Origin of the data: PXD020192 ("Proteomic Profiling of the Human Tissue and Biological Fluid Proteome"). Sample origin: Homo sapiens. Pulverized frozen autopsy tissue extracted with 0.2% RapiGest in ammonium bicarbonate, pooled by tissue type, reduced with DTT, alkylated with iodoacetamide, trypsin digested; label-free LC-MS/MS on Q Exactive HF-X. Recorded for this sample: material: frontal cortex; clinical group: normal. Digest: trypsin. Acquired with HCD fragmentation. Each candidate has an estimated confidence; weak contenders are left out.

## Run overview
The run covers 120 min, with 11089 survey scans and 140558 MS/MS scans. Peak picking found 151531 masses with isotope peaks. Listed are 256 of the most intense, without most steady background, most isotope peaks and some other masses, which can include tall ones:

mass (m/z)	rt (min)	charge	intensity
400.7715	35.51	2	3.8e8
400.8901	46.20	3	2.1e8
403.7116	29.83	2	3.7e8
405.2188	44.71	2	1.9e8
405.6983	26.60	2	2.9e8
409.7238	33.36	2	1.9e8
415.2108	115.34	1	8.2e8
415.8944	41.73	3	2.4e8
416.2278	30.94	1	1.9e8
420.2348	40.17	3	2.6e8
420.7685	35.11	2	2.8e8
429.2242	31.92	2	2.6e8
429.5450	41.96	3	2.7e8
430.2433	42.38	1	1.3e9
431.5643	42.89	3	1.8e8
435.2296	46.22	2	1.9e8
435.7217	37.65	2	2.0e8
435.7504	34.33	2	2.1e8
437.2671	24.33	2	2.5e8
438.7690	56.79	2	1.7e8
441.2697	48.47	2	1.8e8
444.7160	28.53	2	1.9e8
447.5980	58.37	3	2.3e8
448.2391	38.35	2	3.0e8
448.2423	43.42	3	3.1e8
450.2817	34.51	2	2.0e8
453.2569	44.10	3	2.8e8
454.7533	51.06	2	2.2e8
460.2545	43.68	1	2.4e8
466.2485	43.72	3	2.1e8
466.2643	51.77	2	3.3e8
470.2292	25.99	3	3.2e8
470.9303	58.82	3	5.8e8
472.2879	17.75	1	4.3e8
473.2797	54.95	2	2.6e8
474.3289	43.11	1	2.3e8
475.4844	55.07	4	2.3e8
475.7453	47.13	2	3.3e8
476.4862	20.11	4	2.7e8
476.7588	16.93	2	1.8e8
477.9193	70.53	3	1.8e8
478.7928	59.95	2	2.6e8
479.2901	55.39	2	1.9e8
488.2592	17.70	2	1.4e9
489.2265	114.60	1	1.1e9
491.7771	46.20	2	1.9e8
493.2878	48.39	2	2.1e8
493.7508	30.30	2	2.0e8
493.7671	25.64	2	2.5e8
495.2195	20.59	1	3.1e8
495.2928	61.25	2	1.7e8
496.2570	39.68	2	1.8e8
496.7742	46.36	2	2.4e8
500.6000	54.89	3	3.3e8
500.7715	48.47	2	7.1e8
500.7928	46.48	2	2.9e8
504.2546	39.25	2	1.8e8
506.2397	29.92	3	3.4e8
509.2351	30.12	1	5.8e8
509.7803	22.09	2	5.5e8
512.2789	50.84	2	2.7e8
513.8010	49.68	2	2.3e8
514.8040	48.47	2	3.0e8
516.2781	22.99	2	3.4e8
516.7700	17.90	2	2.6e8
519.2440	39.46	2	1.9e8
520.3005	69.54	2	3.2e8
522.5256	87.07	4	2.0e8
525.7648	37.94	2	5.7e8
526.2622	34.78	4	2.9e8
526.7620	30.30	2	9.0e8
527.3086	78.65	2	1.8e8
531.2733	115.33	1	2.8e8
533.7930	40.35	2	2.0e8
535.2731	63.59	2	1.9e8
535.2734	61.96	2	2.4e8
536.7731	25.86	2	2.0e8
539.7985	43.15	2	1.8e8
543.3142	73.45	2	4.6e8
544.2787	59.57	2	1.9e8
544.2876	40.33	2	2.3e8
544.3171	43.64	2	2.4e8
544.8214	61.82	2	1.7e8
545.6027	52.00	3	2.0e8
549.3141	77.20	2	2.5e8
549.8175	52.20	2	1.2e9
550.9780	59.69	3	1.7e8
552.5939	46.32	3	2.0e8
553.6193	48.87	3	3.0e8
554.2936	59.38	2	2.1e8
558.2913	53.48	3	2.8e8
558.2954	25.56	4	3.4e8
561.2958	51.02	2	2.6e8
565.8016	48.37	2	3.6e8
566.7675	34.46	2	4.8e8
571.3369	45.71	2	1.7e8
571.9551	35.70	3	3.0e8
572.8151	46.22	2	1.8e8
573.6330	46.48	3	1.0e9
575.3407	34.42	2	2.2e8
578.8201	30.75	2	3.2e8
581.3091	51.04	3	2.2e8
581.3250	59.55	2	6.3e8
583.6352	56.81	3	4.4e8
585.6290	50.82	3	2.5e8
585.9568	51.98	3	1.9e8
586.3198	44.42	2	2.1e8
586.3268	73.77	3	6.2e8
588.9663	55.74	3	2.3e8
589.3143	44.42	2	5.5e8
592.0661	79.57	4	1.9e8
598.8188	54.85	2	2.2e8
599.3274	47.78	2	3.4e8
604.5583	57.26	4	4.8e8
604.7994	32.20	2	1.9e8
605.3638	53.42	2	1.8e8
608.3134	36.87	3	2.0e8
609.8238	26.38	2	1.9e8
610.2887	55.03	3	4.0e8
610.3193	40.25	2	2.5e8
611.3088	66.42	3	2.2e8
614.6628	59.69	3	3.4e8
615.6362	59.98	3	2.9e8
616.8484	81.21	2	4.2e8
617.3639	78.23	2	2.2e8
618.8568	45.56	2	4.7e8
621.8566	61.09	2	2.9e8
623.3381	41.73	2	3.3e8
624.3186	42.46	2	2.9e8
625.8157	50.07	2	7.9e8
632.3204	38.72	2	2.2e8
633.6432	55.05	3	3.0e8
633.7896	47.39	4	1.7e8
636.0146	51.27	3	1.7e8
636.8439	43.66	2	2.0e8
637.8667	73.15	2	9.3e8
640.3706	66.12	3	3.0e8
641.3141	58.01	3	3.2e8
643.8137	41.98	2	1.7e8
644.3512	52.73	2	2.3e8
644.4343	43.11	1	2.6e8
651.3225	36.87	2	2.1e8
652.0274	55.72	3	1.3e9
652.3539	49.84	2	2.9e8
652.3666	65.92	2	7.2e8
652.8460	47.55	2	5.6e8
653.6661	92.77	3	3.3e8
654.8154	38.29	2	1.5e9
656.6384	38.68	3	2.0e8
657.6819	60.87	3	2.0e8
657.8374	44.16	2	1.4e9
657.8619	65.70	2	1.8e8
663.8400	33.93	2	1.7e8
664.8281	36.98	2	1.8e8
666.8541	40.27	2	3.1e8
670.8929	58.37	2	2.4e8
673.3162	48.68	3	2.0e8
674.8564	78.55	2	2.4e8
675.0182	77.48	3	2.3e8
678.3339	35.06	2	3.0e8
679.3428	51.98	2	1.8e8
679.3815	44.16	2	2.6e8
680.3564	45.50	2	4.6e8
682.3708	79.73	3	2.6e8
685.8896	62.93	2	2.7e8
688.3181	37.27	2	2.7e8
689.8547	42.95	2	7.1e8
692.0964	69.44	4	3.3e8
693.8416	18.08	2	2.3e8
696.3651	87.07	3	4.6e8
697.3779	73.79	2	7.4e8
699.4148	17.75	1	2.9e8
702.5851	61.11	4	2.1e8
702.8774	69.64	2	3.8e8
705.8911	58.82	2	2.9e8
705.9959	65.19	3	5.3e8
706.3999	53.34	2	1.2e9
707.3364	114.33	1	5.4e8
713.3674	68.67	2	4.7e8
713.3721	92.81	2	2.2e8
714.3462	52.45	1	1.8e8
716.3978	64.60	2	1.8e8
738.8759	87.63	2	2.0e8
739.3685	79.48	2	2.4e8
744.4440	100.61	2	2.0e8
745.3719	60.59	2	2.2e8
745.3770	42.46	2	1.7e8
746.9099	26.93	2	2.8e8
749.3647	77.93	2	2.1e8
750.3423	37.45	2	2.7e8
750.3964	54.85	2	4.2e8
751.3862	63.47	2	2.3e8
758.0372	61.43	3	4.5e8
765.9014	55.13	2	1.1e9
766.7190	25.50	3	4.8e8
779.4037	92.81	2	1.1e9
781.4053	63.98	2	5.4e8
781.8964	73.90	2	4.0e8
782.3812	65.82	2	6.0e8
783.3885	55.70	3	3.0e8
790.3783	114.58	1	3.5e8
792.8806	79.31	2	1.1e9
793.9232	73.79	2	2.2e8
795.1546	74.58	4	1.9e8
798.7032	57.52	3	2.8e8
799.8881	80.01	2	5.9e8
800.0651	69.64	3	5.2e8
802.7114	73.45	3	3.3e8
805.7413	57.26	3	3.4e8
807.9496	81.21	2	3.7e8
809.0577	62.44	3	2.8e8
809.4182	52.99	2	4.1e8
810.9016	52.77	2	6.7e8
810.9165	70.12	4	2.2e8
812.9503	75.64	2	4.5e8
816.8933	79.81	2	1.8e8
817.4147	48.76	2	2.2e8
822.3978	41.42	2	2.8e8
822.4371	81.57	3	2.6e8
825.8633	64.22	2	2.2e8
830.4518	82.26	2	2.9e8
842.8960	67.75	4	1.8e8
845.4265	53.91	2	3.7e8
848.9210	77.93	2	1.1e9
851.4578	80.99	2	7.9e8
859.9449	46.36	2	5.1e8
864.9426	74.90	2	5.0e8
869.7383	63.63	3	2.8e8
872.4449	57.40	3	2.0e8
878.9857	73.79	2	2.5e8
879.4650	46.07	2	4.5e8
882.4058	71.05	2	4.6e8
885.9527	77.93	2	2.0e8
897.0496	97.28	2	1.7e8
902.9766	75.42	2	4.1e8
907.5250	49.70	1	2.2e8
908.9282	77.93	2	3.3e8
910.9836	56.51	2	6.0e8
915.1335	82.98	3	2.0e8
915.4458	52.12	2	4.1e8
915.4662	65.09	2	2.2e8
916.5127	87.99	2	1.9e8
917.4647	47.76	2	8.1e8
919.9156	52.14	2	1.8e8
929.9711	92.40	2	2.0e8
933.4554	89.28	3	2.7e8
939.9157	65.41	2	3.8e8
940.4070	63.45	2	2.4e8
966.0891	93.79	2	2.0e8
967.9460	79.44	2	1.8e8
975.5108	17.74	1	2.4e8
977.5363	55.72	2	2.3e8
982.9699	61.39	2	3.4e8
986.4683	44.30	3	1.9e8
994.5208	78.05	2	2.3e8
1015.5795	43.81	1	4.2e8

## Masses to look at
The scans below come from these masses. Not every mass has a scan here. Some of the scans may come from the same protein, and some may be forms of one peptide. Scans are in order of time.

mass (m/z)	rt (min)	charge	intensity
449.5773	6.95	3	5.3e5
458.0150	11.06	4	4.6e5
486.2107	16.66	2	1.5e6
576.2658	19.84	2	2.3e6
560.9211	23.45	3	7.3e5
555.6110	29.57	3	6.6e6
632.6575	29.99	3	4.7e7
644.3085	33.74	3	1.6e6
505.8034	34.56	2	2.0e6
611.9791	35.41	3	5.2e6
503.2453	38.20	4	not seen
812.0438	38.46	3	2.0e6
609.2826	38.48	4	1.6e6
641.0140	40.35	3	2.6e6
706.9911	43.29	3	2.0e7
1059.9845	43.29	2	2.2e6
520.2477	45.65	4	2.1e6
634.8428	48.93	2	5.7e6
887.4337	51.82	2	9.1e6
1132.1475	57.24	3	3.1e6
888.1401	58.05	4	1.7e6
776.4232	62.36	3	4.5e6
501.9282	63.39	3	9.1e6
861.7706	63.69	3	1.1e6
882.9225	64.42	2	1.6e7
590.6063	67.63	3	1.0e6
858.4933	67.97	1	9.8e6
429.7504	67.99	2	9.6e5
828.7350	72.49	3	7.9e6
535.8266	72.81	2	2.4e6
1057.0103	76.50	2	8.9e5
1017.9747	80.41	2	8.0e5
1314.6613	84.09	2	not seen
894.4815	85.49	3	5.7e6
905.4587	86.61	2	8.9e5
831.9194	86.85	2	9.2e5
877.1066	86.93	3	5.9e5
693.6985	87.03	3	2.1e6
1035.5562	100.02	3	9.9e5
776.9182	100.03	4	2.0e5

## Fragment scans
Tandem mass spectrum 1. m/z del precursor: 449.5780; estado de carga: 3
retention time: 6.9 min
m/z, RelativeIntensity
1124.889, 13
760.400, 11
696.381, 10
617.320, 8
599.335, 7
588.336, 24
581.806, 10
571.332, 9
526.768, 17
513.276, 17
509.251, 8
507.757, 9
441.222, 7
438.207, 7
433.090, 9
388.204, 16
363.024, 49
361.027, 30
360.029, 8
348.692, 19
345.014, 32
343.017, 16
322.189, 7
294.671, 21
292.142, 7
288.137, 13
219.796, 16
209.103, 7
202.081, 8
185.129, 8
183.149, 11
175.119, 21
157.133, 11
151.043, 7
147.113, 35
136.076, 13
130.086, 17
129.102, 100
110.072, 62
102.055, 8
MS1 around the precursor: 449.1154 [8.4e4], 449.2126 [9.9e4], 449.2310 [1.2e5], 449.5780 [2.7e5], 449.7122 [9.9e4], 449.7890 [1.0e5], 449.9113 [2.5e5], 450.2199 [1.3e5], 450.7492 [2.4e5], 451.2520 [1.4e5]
Sequences that fit:
1. IAHGKDHPTAATK	very likely
From: Pyruvate carboxylase, mitochondrial (PC, P11498)
Matched peaks: y1 at 147.113, y6 at 588.336, y6++ at 294.671, y10++ at 513.276, y11++ at 581.806, y11+++ at 388.204, y12++ at 617.320, b2 at 185.129, b3 at 322.189, y1-H2O at 129.102, y1-NH3 at 130.086, a2 at 157.133, internal HGKD at 438.207, H immonium at 110.072

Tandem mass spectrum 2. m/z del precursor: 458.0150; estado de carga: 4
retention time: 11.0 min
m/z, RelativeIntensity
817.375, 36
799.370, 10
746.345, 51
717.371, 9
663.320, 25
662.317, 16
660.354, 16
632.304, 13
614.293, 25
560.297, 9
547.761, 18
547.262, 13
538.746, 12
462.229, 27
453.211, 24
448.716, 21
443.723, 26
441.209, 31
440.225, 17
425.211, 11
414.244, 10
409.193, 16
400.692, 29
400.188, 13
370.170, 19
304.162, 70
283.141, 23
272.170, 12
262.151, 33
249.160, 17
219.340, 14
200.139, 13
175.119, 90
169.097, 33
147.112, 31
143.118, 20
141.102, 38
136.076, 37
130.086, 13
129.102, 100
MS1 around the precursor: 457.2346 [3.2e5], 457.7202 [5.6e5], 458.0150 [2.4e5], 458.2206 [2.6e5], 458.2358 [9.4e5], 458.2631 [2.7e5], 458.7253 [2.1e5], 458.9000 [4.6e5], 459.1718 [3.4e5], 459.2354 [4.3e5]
Sequences that fit:
1. KDKPIKTETKPSVTEK	toss-up
From: Microtubule-associated protein 1B (MAP1B, P46821), if the peptide is right
Matched peaks: y1 at 147.112, y6 at 660.354, y10++ at 560.297, y1-H2O at 129.102, y1-NH3 at 130.086

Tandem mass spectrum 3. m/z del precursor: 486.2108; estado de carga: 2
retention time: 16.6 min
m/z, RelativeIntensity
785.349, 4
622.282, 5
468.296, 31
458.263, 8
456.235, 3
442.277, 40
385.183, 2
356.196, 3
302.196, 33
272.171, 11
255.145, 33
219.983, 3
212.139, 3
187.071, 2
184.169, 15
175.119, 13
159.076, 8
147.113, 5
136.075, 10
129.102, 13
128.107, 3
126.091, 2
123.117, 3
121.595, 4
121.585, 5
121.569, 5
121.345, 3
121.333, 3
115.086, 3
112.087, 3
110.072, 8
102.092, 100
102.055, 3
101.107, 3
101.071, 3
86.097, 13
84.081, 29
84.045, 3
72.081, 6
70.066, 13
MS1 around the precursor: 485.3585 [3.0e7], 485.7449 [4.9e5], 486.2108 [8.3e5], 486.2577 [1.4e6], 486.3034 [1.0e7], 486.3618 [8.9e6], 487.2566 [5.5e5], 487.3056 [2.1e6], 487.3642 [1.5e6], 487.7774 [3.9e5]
Sequences that fit:
1. DAYC[+57.0215]SEVK	very likely
From: Microtubule-associated protein 1B (MAP1B, P46821)
Matched peaks: y1 at 147.113, y5 at 622.282, y6 at 785.349, b2 at 187.071, y1-H2O at 129.102, a2 at 159.076, V immonium at 72.081, E-H2O immonium at 84.045, K-NH3 immonium at 84.081, K immonium at 101.107, E immonium at 102.055, Y immonium at 136.075

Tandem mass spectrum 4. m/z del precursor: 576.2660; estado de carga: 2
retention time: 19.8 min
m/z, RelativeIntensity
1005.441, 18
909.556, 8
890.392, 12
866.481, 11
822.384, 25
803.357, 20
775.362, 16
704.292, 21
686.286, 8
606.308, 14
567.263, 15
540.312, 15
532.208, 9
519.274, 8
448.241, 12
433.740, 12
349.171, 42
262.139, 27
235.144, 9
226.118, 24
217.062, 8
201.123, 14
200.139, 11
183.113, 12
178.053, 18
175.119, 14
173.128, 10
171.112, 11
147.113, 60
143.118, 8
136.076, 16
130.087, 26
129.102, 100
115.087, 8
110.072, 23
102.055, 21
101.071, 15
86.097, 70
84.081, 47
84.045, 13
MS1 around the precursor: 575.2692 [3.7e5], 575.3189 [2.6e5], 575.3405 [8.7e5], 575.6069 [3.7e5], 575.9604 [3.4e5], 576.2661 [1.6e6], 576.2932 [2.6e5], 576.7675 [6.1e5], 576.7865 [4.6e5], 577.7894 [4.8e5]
Sequences that fit:
1. M[+15.9949]S[-18.0106]ISEGTVSDK	very likely
From: Microtubule-associated protein 1B (MAP1B, P46821)
Matched peaks: y1 at 147.113, y2 at 262.139, y3 at 349.171, y4 at 448.241, y6 at 606.308, y8 at 822.384, b2 at 217.062, b7 at 704.292, b8 at 803.357, b9 at 890.392, y1-H2O at 129.102, y1-NH3 at 130.087, b7-H2O at 686.286, a8 at 775.362, precursor-H2O++ at 567.263, internal IS-CO at 173.128, internal S[-18.0106]I at 183.113, internal IS at 201.123, E-H2O immonium at 84.045, K-NH3 immonium at 84.081, L/I immonium at 86.097, E immonium at 102.055

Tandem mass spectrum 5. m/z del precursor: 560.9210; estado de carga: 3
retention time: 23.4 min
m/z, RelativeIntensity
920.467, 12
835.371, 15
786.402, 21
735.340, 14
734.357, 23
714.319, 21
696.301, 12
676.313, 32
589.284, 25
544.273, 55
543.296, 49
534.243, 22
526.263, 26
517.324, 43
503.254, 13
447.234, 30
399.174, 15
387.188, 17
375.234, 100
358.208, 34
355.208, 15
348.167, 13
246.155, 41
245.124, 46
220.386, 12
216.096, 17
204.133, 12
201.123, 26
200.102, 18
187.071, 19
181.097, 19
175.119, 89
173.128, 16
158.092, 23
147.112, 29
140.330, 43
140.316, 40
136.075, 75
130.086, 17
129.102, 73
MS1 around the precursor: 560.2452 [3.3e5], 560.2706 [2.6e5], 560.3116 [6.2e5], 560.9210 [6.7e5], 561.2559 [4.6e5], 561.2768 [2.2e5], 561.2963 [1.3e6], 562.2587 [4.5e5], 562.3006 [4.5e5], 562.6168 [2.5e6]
Sequences that fit:
1. SAGHTPYYQSPTDEK	very likely
From: Microtubule-associated protein 1B (MAP1B, P46821)
Matched peaks: y1 at 147.112, y5 at 589.284, y6 at 676.313, b3 at 216.096, b7 at 714.319, y1-H2O at 129.102, y1-NH3 at 130.086, Y immonium at 136.075

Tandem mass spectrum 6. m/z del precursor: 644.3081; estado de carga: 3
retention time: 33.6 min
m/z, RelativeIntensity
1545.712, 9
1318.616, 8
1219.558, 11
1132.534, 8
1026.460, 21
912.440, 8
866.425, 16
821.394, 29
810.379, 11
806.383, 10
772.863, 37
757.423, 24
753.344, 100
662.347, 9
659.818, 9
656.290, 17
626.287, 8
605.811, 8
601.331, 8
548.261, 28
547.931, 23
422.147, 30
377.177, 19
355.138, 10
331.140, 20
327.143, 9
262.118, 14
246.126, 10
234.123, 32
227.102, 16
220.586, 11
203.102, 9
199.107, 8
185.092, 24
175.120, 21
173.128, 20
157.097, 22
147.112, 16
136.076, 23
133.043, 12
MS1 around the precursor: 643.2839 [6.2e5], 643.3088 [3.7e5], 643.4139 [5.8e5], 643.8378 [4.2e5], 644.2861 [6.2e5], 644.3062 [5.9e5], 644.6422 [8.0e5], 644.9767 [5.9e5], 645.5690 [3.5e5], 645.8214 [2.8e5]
Sequences that fit:
1. TTSPPEVSGYSYEKTER	near certain
From: Microtubule-associated protein 1B (MAP1B, P46821)
Matched peaks: y1 at 175.120, y5 at 662.347, y7 at 912.440, y9 at 1132.534, y10 at 1219.558, y11 at 1318.616, y11++ at 659.818, y13++ at 772.863, y14++ at 821.394, y14+++ at 547.931, b2 at 203.102, b2-H2O at 185.092, Y immonium at 136.076, y14+++ iso1 at 548.261

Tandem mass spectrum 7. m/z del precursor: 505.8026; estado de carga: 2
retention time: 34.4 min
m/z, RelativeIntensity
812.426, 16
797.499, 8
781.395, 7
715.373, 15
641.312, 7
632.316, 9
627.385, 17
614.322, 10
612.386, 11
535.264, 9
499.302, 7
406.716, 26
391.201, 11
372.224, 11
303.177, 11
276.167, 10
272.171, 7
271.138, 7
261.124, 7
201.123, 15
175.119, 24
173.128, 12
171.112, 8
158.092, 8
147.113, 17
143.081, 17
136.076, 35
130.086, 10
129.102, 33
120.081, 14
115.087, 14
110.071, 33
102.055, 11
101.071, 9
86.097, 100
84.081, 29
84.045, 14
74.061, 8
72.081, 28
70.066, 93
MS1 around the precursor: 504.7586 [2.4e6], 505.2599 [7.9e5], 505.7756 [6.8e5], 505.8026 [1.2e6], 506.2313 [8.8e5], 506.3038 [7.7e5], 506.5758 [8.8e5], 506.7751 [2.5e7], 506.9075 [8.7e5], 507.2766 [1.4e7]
Sequences that fit:
1. AAAGIAAIGPAK	near certain
From: Microtubule-associated protein 1B (MAP1B, P46821)
Matched peaks: y1 at 147.113, y4 at 372.224, y7 at 627.385, y9 at 797.499, b2 at 143.081, b4 at 271.138, y1-H2O at 129.102, y1-NH3 at 130.086, y2-NH3 at 201.123, a2 at 115.087, internal GI at 171.112, P immonium at 70.066, K-NH3 immonium at 84.081, L/I immonium at 86.097

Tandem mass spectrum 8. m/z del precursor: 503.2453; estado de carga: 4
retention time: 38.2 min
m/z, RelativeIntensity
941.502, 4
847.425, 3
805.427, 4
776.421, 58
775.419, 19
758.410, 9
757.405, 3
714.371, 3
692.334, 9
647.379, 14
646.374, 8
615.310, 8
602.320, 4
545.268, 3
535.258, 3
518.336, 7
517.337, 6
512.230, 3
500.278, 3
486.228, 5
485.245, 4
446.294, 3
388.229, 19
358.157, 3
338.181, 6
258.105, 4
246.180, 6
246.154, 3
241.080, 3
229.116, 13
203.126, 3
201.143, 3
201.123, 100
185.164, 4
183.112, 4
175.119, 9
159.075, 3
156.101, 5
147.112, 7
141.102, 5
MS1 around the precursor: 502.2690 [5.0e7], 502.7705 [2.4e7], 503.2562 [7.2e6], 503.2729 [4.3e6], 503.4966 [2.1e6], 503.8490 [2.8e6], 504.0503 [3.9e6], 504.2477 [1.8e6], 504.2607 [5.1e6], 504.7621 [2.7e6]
Sequences that fit:
1. [+57.0215]-VLTEDEMGHPEIGDAIAR	long shot
From: Farnesyl pyrophosphate synthase (FDPS, P14324), if the peptide is right
Matched peaks: y1 at 175.119, y2 at 246.154, y6 at 602.320, y9 at 941.502, b4 at 500.278, b5 at 615.310

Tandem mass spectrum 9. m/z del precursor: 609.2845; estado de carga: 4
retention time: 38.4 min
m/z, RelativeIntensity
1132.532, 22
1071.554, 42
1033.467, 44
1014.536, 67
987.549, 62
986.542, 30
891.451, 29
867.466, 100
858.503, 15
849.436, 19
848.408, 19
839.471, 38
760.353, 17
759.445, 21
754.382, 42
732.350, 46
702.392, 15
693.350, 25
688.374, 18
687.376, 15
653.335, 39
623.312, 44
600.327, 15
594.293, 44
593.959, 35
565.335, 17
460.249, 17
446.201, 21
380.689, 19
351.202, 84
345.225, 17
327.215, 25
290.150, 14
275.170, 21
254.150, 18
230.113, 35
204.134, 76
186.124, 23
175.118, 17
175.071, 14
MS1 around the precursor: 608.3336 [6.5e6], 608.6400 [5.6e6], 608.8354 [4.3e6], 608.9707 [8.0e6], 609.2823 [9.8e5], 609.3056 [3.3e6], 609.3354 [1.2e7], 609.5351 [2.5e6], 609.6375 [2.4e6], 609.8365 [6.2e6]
Sequences that fit:
1. DSGGKTPGDFSYAYQKPEETTR	toss-up
From: Microtubule-associated protein 1B (MAP1B, P46821), if the peptide is right
Matched peaks: y1 at 175.118, y6 at 732.350, y11++ at 693.350, a2 at 175.071

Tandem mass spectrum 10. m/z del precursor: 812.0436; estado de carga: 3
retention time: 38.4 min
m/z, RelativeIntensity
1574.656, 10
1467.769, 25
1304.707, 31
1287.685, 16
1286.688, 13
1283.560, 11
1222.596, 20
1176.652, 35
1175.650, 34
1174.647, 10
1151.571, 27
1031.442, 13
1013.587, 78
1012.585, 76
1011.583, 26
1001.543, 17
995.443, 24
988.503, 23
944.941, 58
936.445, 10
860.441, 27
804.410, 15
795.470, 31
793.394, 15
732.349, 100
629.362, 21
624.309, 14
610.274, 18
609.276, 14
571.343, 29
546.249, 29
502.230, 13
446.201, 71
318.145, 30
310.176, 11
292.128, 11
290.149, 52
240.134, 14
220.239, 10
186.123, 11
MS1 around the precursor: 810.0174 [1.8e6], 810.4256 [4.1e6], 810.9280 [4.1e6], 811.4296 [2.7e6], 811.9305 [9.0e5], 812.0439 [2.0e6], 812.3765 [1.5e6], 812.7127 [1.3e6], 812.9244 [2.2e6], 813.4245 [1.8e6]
Sequences that fit:
1. DSGGKTPGDFSYAYQKPEETTR	very likely
From: Microtubule-associated protein 1B (MAP1B, P46821)
Matched peaks: y6 at 732.349, y7 at 860.441, y8 at 988.503, y9 at 1151.571, y10 at 1222.596, y16++ at 944.941, b6 at 546.249, b13 at 1283.560, b15 at 1574.656, b11-H2O at 1031.442

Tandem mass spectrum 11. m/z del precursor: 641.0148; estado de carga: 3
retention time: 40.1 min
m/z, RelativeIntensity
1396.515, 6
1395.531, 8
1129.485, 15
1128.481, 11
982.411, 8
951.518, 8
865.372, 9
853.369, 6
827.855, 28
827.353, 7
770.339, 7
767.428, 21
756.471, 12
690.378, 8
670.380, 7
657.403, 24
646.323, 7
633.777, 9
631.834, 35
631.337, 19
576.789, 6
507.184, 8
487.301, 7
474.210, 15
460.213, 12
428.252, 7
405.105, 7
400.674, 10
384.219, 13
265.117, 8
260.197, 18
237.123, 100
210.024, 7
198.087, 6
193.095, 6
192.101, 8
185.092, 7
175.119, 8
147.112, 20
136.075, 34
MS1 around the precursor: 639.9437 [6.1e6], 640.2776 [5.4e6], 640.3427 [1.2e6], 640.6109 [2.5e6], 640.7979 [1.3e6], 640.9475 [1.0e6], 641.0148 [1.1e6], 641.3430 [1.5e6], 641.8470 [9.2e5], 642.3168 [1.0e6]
Sequences that fit:
1. VSPSKSPSLSPSPPSPLEK	toss-up
From: Microtubule-associated protein 1B (MAP1B, P46821), if the peptide is right
Matched peaks: y1 at 147.112, y6 at 670.380, y7 at 767.428, y7++ at 384.219, y9 at 951.518

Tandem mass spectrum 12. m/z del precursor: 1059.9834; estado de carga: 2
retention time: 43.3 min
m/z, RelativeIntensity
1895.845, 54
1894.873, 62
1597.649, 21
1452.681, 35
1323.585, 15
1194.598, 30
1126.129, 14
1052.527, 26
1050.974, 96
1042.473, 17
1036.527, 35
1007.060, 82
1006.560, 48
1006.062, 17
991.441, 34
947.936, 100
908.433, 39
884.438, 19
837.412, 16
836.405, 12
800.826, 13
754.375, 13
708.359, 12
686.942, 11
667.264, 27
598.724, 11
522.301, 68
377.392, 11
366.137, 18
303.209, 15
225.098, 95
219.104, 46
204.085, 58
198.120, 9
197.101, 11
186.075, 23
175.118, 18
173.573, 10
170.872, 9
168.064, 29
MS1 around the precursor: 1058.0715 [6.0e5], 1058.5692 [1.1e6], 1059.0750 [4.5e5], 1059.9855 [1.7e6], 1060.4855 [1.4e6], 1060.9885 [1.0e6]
Sequences that fit:
1. HSPTEDEESAKAEADAYIR	near certain
From: Microtubule-associated protein 1B (MAP1B, P46821)
Matched peaks: y1 at 175.118, y4 at 522.301, y6 at 708.359, y7 at 837.412, y8 at 908.433, y9 at 1036.527, y11 at 1194.598, y13 at 1452.681, y17 at 1894.873, y17++ at 947.936, y18++ at 991.441, b2 at 225.098, b6 at 667.264, b15 at 1597.649, a2 at 197.101, precursor-H2O++ at 1050.974

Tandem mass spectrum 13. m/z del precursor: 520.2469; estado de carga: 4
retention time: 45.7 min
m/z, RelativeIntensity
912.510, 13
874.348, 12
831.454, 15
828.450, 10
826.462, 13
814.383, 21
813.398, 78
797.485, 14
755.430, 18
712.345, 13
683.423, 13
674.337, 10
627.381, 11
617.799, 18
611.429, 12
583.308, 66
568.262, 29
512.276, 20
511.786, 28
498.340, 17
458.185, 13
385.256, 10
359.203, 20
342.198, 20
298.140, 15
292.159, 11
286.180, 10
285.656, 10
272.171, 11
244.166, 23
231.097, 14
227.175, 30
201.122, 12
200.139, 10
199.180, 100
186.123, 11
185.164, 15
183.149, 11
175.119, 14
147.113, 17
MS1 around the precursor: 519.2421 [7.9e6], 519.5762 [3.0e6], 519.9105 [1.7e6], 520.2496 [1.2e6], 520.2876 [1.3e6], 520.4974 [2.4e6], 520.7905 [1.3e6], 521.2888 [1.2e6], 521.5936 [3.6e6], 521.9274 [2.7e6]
Sequences that fit:
1. QDVDLC[+57.0215]LVSSC[+57.0215]EYKHPK	very likely
From: Microtubule-associated protein 1B (MAP1B, P46821)
Matched peaks: y1 at 147.113, y2 at 244.166, y9++ at 568.262, y10++ at 617.799, y11++ at 674.337, b4 at 458.185

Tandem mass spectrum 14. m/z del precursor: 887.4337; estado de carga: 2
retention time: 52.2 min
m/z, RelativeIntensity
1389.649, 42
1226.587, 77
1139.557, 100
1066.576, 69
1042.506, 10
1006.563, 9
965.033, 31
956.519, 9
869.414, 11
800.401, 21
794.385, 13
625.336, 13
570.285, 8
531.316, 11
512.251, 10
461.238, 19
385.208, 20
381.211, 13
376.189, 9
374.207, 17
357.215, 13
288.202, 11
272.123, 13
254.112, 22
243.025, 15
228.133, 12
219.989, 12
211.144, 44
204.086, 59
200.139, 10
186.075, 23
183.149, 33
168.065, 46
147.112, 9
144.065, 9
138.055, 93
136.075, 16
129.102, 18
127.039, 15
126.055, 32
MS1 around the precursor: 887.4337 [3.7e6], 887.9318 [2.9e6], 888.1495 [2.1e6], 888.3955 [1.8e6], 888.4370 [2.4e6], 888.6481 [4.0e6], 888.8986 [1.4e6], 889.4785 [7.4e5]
Sequences that fit:
1. SSPLYSPTFSDSTSAVK	near certain
From: Microtubule-associated protein 1B (MAP1B, P46821)
Matched peaks: y1 at 147.112, y8 at 794.385, y10 at 1042.506, y11 at 1139.557, y11++ at 570.285, y12 at 1226.587, y13 at 1389.649, y15++ at 800.401, b3 at 272.123, b4 at 385.208, y1-H2O at 129.102, b3-H2O at 254.112, a4 at 357.215, internal PLY at 374.207, internal SPLY at 461.238, Y immonium at 136.075

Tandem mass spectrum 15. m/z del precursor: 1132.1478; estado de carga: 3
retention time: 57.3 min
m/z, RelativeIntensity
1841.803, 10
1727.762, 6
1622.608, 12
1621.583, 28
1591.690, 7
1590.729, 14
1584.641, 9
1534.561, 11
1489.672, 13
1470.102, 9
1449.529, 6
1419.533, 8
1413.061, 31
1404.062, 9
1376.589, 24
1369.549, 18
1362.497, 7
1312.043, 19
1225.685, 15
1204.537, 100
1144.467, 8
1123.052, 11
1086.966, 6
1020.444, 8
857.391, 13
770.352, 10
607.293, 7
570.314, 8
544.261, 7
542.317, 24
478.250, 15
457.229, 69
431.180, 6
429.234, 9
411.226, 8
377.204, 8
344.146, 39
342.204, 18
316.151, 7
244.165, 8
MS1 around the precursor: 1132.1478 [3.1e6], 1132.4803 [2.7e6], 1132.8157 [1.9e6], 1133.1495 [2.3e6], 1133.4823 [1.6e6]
Sequences that fit:
1. LLDDISN[+0.9840]GYDDSEDGGHTLGDPSYSYETTEK	near certain
From: Microtubule-associated protein 1B (MAP1B, P46821)
Matched peaks: y3 at 377.204, y4 at 478.250, y5 at 607.293, y6 at 770.352, y7 at 857.391, y8 at 1020.444, y10 at 1204.537, y12 at 1376.589, y13 at 1489.672, y14 at 1590.729, y15 at 1727.762, y17 at 1841.803, y20++ at 1086.966, y24++ at 1312.043, y25++ at 1369.549, y26++ at 1413.061, y29++ at 1584.641, b3 at 342.204, b4 at 457.229, b5 at 570.314, b22++ at 1144.467, y26-H2O++ at 1404.062, a4 at 429.234, a5 at 542.317, internal DIS at 316.151, internal LDD at 344.146, internal DDIS at 431.180

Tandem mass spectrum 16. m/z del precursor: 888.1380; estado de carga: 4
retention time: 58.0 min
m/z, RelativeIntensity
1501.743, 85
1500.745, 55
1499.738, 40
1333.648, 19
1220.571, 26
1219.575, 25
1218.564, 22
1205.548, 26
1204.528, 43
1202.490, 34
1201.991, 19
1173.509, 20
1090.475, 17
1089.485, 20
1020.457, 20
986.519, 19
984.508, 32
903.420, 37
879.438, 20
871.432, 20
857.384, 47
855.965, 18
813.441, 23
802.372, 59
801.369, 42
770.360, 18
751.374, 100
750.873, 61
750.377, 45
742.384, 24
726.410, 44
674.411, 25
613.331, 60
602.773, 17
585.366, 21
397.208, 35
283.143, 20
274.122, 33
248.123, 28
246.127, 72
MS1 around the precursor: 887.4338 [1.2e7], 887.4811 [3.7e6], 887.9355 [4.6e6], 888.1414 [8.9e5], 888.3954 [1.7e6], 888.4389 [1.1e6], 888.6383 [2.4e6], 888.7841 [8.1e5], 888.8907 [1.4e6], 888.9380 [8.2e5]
Relative to scan 15, the neutral mass is about 155.10 Da heavier. Recurring here: that scan's y6, y7, y8 and y10.
Sequences that fit:
1. RLLDDISNGYDDSEDGGHTLGDPSYSYETTEK	very likely
From: Microtubule-associated protein 1B (MAP1B, P46821)
Matched peaks: y6 at 770.360, y7 at 857.384, y8 at 1020.457, y10 at 1204.528, y10++ at 602.773, y22++ at 1201.991, b5 at 613.331, b6 at 726.410, b7 at 813.441, b9 at 984.508, b22++ at 1173.509, y9-H2O at 1089.485, y9-NH3 at 1090.475, y22++ iso1 at 1202.490

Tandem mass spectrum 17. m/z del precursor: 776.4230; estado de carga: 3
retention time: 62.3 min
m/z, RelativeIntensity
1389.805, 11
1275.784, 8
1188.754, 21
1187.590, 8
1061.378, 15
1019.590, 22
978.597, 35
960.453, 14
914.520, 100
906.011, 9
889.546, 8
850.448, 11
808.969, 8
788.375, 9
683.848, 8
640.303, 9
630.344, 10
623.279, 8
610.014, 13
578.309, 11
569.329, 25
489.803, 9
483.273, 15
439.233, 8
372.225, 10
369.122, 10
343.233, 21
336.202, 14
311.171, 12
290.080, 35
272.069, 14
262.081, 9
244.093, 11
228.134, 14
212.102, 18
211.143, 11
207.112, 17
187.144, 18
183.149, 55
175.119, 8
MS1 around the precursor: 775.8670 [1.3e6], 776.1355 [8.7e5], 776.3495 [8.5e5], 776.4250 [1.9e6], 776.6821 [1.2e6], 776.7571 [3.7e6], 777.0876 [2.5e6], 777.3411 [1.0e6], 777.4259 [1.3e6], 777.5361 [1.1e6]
Sequences that fit:
1. EC[+57.0215]PIPNVQNSPIPAKLPEPVK	very likely
From: AP2-associated protein kinase 1 (AAK1, Q2M2I8)
Matched peaks: y3 at 343.233, y5 at 569.329, y9 at 978.597, y9++ at 489.803, y12 at 1275.784, y13 at 1389.805, y15++ at 808.969, y17++ at 914.520, y19++ at 1019.590, b2 at 290.080, y17-NH3++ at 906.011, b2-H2O at 272.069, b3-H2O at 369.122, a2 at 262.081, internal PI-CO at 183.149, internal PI at 211.143, internal PN at 212.102, internal VQ at 228.134, internal PNV at 311.171, internal PNVQ at 439.233, internal PNVQNS at 640.303

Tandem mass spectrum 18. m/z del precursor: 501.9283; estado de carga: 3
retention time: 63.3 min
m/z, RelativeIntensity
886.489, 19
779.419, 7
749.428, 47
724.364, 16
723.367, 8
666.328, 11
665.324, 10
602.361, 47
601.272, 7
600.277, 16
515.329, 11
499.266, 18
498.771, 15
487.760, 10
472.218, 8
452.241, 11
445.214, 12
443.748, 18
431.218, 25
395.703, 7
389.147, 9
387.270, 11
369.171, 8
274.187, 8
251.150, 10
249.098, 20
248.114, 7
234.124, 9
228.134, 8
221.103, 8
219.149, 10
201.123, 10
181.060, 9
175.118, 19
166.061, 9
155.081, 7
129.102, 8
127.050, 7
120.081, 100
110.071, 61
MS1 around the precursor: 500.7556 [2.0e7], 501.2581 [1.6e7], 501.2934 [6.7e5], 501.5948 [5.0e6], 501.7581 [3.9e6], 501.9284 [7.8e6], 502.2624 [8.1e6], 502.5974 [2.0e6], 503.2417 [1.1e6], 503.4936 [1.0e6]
Sequences that fit:
1. QDFVQHFSQIVR	near certain
From: Farnesyl pyrophosphate synthase (FDPS, P14324)
Matched peaks: y1 at 175.118, y2 at 274.187, y3 at 387.270, y4 at 515.329, y5 at 602.361, y6 at 749.428, y7 at 886.489, y7++ at 443.748, y8-H2O++ at 498.771, y8-NH3++ at 499.266, b4-H2O at 472.218, b5-H2O at 600.277, b6-H2O++ at 369.171, internal VQ at 228.134, H immonium at 110.071, F immonium at 120.081

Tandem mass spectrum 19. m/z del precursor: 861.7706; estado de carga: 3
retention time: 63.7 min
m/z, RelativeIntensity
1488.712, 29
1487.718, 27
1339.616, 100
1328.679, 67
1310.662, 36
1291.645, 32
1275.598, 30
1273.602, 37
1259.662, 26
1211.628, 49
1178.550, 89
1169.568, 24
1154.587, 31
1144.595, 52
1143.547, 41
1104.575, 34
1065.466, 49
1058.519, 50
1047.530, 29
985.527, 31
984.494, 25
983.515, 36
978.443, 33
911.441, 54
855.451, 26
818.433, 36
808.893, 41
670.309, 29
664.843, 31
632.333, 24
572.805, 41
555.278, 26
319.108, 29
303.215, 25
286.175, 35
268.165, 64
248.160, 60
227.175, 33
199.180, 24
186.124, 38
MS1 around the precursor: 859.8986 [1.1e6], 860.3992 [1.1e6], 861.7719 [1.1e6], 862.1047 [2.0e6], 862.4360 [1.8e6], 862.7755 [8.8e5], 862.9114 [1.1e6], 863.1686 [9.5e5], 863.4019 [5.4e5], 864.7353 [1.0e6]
Sequences that fit:
1. [+57.0215]-KLGDVSPTQIDVSQFGSFKEDTK	long shot
2. K[+57.0215]LGDVSPTQIDVSQFGSFKEDTK	long shot
The fragments leave the site open.
From: Microtubule-associated protein 1B (MAP1B, P46821), if the peptide is right
Matched peaks (top candidate): y2 at 248.160, y8 at 911.441, y9 at 1058.519, y11 at 1273.602, y13 at 1487.718, b1 at 186.124, b8 at 855.451, b9 at 983.515, b11 at 1211.628, internal PTQID at 555.278, y13 iso1 at 1488.712

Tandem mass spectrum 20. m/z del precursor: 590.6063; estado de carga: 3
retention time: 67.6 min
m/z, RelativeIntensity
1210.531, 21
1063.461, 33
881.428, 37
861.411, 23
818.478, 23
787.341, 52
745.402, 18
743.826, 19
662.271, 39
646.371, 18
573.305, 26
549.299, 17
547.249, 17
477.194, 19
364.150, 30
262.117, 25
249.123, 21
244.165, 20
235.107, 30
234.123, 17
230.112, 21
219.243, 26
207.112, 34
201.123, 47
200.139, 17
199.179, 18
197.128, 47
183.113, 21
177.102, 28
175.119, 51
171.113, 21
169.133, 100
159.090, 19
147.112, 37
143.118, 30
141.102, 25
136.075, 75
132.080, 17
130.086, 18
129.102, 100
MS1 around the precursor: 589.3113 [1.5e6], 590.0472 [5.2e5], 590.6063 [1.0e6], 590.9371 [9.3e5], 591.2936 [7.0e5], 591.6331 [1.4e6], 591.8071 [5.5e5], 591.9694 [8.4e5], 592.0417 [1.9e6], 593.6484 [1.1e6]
Sequences that fit:
1. PVSFEFSDAKDENER	near certain
From: Microtubule-associated protein 1B (MAP1B, P46821)
Matched peaks: y1 at 175.119, y4 at 547.249, y5 at 662.271, y7 at 861.411, y9 at 1063.461, y10 at 1210.531, y12++ at 743.826, y13++ at 787.341, b2 at 197.128, a2 at 169.133, internal SFE at 364.150

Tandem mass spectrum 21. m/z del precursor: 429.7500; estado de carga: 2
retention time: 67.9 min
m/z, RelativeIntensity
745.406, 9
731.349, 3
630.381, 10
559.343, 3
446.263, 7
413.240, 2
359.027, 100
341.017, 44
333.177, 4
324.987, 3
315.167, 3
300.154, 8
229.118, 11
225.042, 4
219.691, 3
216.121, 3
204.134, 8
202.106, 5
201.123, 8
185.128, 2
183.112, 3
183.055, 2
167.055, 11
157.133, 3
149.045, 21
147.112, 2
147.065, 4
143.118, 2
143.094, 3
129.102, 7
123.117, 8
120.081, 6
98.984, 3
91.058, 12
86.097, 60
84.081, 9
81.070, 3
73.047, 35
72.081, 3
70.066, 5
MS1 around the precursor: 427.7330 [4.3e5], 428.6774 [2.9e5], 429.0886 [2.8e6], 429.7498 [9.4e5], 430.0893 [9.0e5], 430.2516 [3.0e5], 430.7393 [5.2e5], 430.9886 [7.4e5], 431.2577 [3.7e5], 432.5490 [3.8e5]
Sequences that fit:
1. LDALLEGK	near certain
From: Microtubule-associated protein 1B (MAP1B, P46821) (or a close relative)
Matched peaks: y1 at 147.112, y2 at 204.134, y3 at 333.177, y4 at 446.263, y5 at 559.343, y6 at 630.381, y7 at 745.406, b2 at 229.118, b3 at 300.154, b4 at 413.240, y1-H2O at 129.102, y3-H2O at 315.167, a2 at 201.123, K-NH3 immonium at 84.081, L/I immonium at 86.097

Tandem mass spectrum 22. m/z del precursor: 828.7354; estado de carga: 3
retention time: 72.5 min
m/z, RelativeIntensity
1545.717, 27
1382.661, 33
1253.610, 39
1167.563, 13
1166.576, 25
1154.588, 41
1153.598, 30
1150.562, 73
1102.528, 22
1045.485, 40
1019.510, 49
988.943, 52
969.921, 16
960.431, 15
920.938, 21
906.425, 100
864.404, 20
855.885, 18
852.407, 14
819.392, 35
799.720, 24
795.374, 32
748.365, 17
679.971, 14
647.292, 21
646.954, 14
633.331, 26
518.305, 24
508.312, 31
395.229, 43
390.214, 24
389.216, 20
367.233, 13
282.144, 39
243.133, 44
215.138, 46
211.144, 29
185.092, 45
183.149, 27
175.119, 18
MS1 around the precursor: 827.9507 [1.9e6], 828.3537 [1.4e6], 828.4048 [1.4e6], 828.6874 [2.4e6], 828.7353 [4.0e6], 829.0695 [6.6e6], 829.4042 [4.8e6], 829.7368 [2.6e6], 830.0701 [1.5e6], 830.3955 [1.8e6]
Sequences that fit:
1. SPPLIGSESAYESFLSADDKASGR	near certain
From: Microtubule-associated protein 1B (MAP1B, P46821)
Matched peaks: y1 at 175.119, y5 at 518.305, y6 at 633.331, y8 at 819.392, y9 at 906.425, y10 at 1019.510, y11 at 1166.576, y12 at 1253.610, y13 at 1382.661, y14 at 1545.717, y18++ at 960.431, y19++ at 988.943, y20++ at 1045.485, y22++ at 1150.562, y23+++ at 799.720, b2 at 185.092, b3 at 282.144, b4 at 395.229, b5 at 508.312, a4 at 367.233, internal PL-CO at 183.149, internal PL at 211.144

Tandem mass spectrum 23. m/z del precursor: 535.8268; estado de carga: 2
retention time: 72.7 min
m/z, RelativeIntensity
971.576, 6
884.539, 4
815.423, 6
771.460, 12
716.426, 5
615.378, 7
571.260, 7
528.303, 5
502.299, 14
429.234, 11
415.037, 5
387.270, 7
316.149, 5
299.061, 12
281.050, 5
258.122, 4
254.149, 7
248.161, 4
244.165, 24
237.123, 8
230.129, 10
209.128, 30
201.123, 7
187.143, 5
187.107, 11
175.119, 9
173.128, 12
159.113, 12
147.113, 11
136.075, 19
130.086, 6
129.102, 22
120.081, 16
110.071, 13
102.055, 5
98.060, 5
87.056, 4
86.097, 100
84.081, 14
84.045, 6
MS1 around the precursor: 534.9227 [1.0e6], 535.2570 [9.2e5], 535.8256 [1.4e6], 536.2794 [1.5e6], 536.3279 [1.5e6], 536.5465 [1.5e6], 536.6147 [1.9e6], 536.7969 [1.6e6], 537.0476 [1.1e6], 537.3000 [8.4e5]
Sequences that fit:
1. VSISDLLVPK	near certain
From: Rab GDP dissociation inhibitor beta (GDI2, P50395)
Matched peaks: y1 at 147.113, y2 at 244.165, y7 at 771.460, y8 at 884.539, y9 at 971.576, b2 at 187.107, y1-H2O at 129.102, y1-NH3 at 130.086, a2 at 159.113, internal ISD at 316.149, internal ISDL at 429.234, K-NH3 immonium at 84.081, L/I immonium at 86.097

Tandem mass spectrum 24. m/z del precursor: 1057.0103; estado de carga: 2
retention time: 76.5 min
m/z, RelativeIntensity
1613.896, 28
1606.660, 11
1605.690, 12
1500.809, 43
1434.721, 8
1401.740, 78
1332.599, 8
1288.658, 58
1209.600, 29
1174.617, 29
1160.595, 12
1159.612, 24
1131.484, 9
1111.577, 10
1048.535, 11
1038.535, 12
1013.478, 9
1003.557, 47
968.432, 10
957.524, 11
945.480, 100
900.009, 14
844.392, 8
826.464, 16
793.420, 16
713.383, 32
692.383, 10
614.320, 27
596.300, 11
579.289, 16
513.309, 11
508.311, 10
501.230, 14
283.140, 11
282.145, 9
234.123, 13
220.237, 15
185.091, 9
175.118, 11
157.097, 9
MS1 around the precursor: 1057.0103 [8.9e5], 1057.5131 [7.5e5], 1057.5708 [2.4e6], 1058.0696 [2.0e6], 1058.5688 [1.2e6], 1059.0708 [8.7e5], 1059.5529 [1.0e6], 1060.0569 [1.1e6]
Against scan 22, the neutral mass is about 371.18 Da lighter. Recurring here: that scan's b2, b3 and b5.
Sequences that fit:
1. SPPLIGSESAYESFLSADDK	very likely
From: Microtubule-associated protein 1B (MAP1B, P46821)
Matched peaks: y12 at 1332.599, y15 at 1605.690, y19++ at 1013.478, b2 at 185.091, b3 at 282.145, b5 at 508.311, a2 at 157.097

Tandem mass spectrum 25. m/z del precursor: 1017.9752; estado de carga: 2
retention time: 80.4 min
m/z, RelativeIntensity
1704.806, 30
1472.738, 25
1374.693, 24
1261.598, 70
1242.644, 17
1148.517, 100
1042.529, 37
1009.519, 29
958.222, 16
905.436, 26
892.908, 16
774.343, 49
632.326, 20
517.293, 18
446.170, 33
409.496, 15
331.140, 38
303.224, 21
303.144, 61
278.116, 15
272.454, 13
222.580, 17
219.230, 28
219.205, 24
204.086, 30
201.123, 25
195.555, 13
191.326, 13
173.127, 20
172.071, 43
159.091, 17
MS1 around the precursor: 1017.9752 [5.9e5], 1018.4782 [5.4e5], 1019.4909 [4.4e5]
Sequences that fit:
1. [+57.0215]-SWDTNLIEC[+57.0215]NLDQELK	long shot
From: Microtubule-associated protein 1B (MAP1B, P46821), if the peptide is right
Matched peaks: y4 at 517.293, y5 at 632.326, y9 at 1148.517, y10 at 1261.598, y11 at 1374.693, y14 at 1704.806, b2 at 331.140, b3 at 446.170, b6 at 774.343, a2 at 303.144, W immonium at 159.091

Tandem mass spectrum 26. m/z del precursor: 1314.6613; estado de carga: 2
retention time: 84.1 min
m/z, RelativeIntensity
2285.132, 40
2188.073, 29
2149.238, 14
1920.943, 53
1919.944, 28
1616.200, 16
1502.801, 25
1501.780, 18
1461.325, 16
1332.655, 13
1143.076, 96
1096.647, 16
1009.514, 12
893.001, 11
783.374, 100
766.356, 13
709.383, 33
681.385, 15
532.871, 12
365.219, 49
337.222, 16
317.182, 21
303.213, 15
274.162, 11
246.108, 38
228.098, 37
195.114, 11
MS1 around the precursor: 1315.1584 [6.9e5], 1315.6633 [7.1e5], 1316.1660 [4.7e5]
Sequences that fit:
1. SSAVPPGLPVYLDLC[+57.0215]YIPNHSNSK	toss-up
From: Microtubule-associated protein 1B (MAP1B, P46821), if the peptide is right
Matched peaks: y7 at 783.374, y11 at 1332.655, y16 at 1919.944, b3 at 246.108, b8 at 709.383, y7-NH3 at 766.356, b3-H2O at 228.098, internal AVPP at 365.219, y16 iso1 at 1920.943

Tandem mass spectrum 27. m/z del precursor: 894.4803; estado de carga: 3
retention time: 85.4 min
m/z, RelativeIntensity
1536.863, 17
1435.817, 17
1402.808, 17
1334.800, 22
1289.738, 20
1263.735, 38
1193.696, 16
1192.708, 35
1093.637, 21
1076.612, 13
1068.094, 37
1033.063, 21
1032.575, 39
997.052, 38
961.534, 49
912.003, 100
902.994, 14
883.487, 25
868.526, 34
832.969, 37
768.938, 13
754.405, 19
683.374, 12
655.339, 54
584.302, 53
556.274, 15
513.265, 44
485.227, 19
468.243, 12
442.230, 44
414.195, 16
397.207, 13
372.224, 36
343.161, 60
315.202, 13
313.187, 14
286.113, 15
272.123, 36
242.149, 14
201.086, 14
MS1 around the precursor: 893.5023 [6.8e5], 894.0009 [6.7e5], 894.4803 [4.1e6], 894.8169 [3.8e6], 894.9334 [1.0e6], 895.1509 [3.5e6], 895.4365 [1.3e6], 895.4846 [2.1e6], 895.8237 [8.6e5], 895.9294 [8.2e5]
Sequences that fit: unknown

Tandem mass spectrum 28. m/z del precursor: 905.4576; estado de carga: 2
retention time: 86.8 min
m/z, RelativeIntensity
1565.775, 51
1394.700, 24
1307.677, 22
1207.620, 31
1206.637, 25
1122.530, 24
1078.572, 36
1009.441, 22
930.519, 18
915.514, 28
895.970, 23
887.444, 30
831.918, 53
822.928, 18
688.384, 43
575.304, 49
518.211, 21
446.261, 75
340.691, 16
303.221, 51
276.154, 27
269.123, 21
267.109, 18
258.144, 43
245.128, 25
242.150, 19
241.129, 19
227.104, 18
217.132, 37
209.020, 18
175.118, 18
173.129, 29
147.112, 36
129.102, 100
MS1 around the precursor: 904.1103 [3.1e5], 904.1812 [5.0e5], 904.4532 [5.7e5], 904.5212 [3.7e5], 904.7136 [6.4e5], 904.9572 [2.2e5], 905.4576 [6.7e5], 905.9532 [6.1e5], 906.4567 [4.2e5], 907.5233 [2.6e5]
Sequences that fit:
1. FPGNSTQYNILEGLEK	near certain
From: Microtubule-associated protein 1B (MAP1B, P46821)
Matched peaks: y1 at 147.112, y2 at 276.154, y4 at 446.261, y5 at 575.304, y6 at 688.384, y8 at 915.514, y9 at 1078.572, y10 at 1206.637, y11 at 1307.677, y12 at 1394.700, y14 at 1565.775, y15++ at 831.918, b2 at 245.128, b9 at 1009.441, b10 at 1122.530, y1-H2O at 129.102, y2-H2O at 258.144, a2 at 217.132, internal PGN at 269.123

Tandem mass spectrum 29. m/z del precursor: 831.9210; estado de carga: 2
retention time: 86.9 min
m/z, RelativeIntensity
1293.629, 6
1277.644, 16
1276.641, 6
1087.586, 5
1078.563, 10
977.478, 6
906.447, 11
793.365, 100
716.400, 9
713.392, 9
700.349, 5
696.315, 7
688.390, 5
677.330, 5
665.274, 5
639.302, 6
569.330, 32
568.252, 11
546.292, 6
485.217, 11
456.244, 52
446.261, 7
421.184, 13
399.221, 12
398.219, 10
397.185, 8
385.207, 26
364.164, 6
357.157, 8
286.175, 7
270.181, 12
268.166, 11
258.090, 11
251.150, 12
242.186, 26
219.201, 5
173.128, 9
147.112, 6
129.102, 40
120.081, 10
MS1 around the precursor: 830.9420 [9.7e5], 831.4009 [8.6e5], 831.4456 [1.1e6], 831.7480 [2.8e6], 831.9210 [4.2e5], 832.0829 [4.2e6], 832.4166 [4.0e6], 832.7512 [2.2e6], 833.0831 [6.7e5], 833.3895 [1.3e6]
Compared with scan 28, this peptide measures about 147.07 Da lighter. The peaks in common include scan 28's y1, y4, y6 and y9.
Sequences that fit:
1. PGNSTQYNILEGLEK	likely
From: Microtubule-associated protein 1B (MAP1B, P46821), if the peptide is right
Matched peaks: y1 at 147.112, y4 at 446.261, y6 at 688.390, y9 at 1078.563, y1-H2O at 129.102

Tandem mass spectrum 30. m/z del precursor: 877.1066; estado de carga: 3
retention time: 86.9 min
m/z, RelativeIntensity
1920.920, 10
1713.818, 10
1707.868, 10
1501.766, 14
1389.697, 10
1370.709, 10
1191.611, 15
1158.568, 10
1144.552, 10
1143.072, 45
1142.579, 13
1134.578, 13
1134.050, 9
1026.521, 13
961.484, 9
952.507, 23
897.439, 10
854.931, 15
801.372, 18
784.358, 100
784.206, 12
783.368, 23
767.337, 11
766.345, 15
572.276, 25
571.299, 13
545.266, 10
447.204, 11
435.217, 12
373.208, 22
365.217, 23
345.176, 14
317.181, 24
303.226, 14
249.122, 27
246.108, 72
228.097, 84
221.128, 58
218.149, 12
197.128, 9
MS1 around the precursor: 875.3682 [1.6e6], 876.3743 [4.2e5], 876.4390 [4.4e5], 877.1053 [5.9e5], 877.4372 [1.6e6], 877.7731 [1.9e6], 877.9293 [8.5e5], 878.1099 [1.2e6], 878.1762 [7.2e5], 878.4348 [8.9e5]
Sequences that fit:
1. SSAVPPGLPVYLDLC[+57.0215]YIPN[+0.9840]HSNSK	very likely
From: Microtubule-associated protein 1B (MAP1B, P46821)
Matched peaks: y4 at 435.217, y5 at 572.276, y7 at 784.358, y8 at 897.439, y16 at 1920.920, y20++ at 1143.072, b3 at 246.108, b4 at 345.176, y7-H2O at 766.345, y7-NH3 at 767.337, y20-H2O++ at 1134.050, b3-H2O at 228.097, a4 at 317.181, internal VP at 197.128, internal AVPP at 365.217

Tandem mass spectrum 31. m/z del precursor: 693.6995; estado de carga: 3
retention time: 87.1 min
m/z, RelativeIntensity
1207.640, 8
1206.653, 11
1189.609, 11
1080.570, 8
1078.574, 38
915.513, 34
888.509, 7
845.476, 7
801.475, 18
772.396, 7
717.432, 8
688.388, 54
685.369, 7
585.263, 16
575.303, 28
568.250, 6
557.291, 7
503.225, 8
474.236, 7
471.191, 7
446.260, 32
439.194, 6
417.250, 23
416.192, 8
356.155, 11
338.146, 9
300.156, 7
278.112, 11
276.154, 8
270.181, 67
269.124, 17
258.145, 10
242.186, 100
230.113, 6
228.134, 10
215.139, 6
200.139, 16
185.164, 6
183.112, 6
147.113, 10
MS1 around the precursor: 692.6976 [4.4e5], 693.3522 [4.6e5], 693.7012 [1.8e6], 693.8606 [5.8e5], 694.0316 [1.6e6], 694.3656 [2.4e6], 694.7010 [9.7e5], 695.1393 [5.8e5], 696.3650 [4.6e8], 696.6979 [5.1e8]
Relative to scan 28, the neutral mass is about 269.18 Da heavier. Recurring here: that scan's y1, y2, y4, y5, y6, y8 and y9.
Sequences that fit:
1. [+57.0215]-VLFPGNSTQYNILEGLEK	likely
From: Microtubule-associated protein 1B (MAP1B, P46821), if the peptide is right
Matched peaks: y1 at 147.113, y2 at 276.154, y4 at 446.260, y5 at 575.303, y6 at 688.388, y7 at 801.475, y8 at 915.513, y9 at 1078.574, b2 at 270.181, b3 at 417.250, b6 at 685.369, b7 at 772.396, y2-H2O at 258.145, y5-H2O at 557.291, y10-NH3 at 1189.609, a2 at 242.186, internal NI-CO at 200.139, internal NI at 228.134, internal TQ at 230.113, internal PGN at 269.124, internal YN at 278.112, internal LEG at 300.156, internal PGNS at 356.155, internal FPGN at 416.192, internal PGNSTQ at 585.263

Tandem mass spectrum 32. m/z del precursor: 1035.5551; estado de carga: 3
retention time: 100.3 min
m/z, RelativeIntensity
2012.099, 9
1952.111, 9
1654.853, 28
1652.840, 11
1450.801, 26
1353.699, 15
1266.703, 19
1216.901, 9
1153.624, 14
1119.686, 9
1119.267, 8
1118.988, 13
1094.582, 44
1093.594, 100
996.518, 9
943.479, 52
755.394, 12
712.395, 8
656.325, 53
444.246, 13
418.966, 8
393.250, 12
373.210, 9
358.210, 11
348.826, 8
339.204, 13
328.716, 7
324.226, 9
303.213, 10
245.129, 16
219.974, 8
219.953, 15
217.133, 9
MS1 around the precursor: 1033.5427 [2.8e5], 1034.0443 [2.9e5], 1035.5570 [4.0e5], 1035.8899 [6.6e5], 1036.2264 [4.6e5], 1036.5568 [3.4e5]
Sequences that fit:
1. KGGQTVDSGLPLLSVSDPFIPLQVPDAPEK	very likely
From: AP2-associated protein kinase 1 (AAK1, Q2M2I8)
Matched peaks: y3 at 373.210, y4 at 444.246, y6 at 656.325, y7 at 755.394, y9 at 996.518, y10 at 1093.594, y13 at 1450.801, y15 at 1652.840, b10 at 943.479, b12 at 1153.624, b13 at 1266.703, b17 at 1654.853, b20 at 2012.099, internal PF-CO at 217.133, internal PF at 245.129, internal LPL at 324.226, internal PLQ at 339.204, internal PFI at 358.210

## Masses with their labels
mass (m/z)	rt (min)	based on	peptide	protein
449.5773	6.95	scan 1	IAHGKDHPTAATK	PC
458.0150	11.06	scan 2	KDKPIKTETKPSVTEK (uncertain)	MAP1B, if the peptide is right
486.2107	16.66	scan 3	DAYC[+57.0215]SEVK	MAP1B
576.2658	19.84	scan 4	M[+15.9949]S[-18.0106]ISEGTVSDK	MAP1B
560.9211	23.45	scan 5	SAGHTPYYQSPTDEK	MAP1B
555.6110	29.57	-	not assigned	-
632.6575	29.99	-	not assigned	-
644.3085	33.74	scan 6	TTSPPEVSGYSYEKTER	MAP1B
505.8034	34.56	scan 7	AAAGIAAIGPAK	MAP1B
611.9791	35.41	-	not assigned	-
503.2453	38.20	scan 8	[+57.0215]-VLTEDEMGHPEIGDAIAR (only a guess)	FDPS, if the peptide is right
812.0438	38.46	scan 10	DSGGKTPGDFSYAYQKPEETTR	MAP1B
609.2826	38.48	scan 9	DSGGKTPGDFSYAYQKPEETTR (uncertain)	MAP1B, if the peptide is right
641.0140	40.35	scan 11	VSPSKSPSLSPSPPSPLEK (uncertain)	MAP1B, if the peptide is right
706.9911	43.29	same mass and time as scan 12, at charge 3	HSPTEDEESAKAEADAYIR	MAP1B
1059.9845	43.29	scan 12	HSPTEDEESAKAEADAYIR	MAP1B
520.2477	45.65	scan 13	QDVDLC[+57.0215]LVSSC[+57.0215]EYKHPK	MAP1B
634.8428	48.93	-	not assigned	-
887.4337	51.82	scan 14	SSPLYSPTFSDSTSAVK	MAP1B
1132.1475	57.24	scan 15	LLDDISN[+0.9840]GYDDSEDGGHTLGDPSYSYETTEK	MAP1B
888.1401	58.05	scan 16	RLLDDISNGYDDSEDGGHTLGDPSYSYETTEK	MAP1B
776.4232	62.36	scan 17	EC[+57.0215]PIPNVQNSPIPAKLPEPVK	AAK1
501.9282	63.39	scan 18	QDFVQHFSQIVR	FDPS
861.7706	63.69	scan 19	[+57.0215]-KLGDVSPTQIDVSQFGSFKEDTK (only a guess)	MAP1B, if the peptide is right
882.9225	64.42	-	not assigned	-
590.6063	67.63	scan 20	PVSFEFSDAKDENER	MAP1B
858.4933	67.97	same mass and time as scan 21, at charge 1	LDALLEGK	MAP1B (or a close relative)
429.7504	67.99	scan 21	LDALLEGK	MAP1B (or a close relative)
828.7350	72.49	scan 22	SPPLIGSESAYESFLSADDKASGR	MAP1B
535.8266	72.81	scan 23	VSISDLLVPK	GDI2
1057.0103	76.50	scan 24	SPPLIGSESAYESFLSADDK	MAP1B
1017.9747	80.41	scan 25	[+57.0215]-SWDTNLIEC[+57.0215]NLDQELK (only a guess)	MAP1B, if the peptide is right
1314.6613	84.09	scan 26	SSAVPPGLPVYLDLC[+57.0215]YIPNHSNSK (uncertain)	MAP1B, if the peptide is right
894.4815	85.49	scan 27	not assigned	-
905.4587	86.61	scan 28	FPGNSTQYNILEGLEK	MAP1B
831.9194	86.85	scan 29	PGNSTQYNILEGLEK (uncertain)	MAP1B, if the peptide is right
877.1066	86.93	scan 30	SSAVPPGLPVYLDLC[+57.0215]YIPN[+0.9840]HSNSK	MAP1B
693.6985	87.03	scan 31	[+57.0215]-VLFPGNSTQYNILEGLEK (uncertain)	MAP1B, if the peptide is right
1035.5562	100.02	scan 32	KGGQTVDSGLPLLSVSDPFIPLQVPDAPEK	AAK1
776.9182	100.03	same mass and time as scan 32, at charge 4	KGGQTVDSGLPLLSVSDPFIPLQVPDAPEK	AAK1

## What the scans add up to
- Scans 3, 4, 5, 6, 7, 10, 12, 13, 14, 15, 16, 20, 21, 22, 24, 28 and 30: 17 peptides of Microtubule-associated protein 1B (MAP1B, P46821). These scans cover residues 489-504, 810-821, 969-987, 1225-1232, 1330-1344, 1360-1374, 1400-1423, 1519-1529, 1792-1808, 1859-1880, 1963-1979, 1982-2013, 2078-2094, 2347-2370 and 2402-2409 of its 2468 residues. 1 of the peptides could also come from a close relative. Scans 2, 9, 11, 19, 25, 26, 29 and 31 may belong here too.
- Scans 17 and 32: 2 peptides of AP2-associated protein kinase 1 (AAK1, Q2M2I8). These scans cover residues 318-338 and 761-790 of its 961 residues.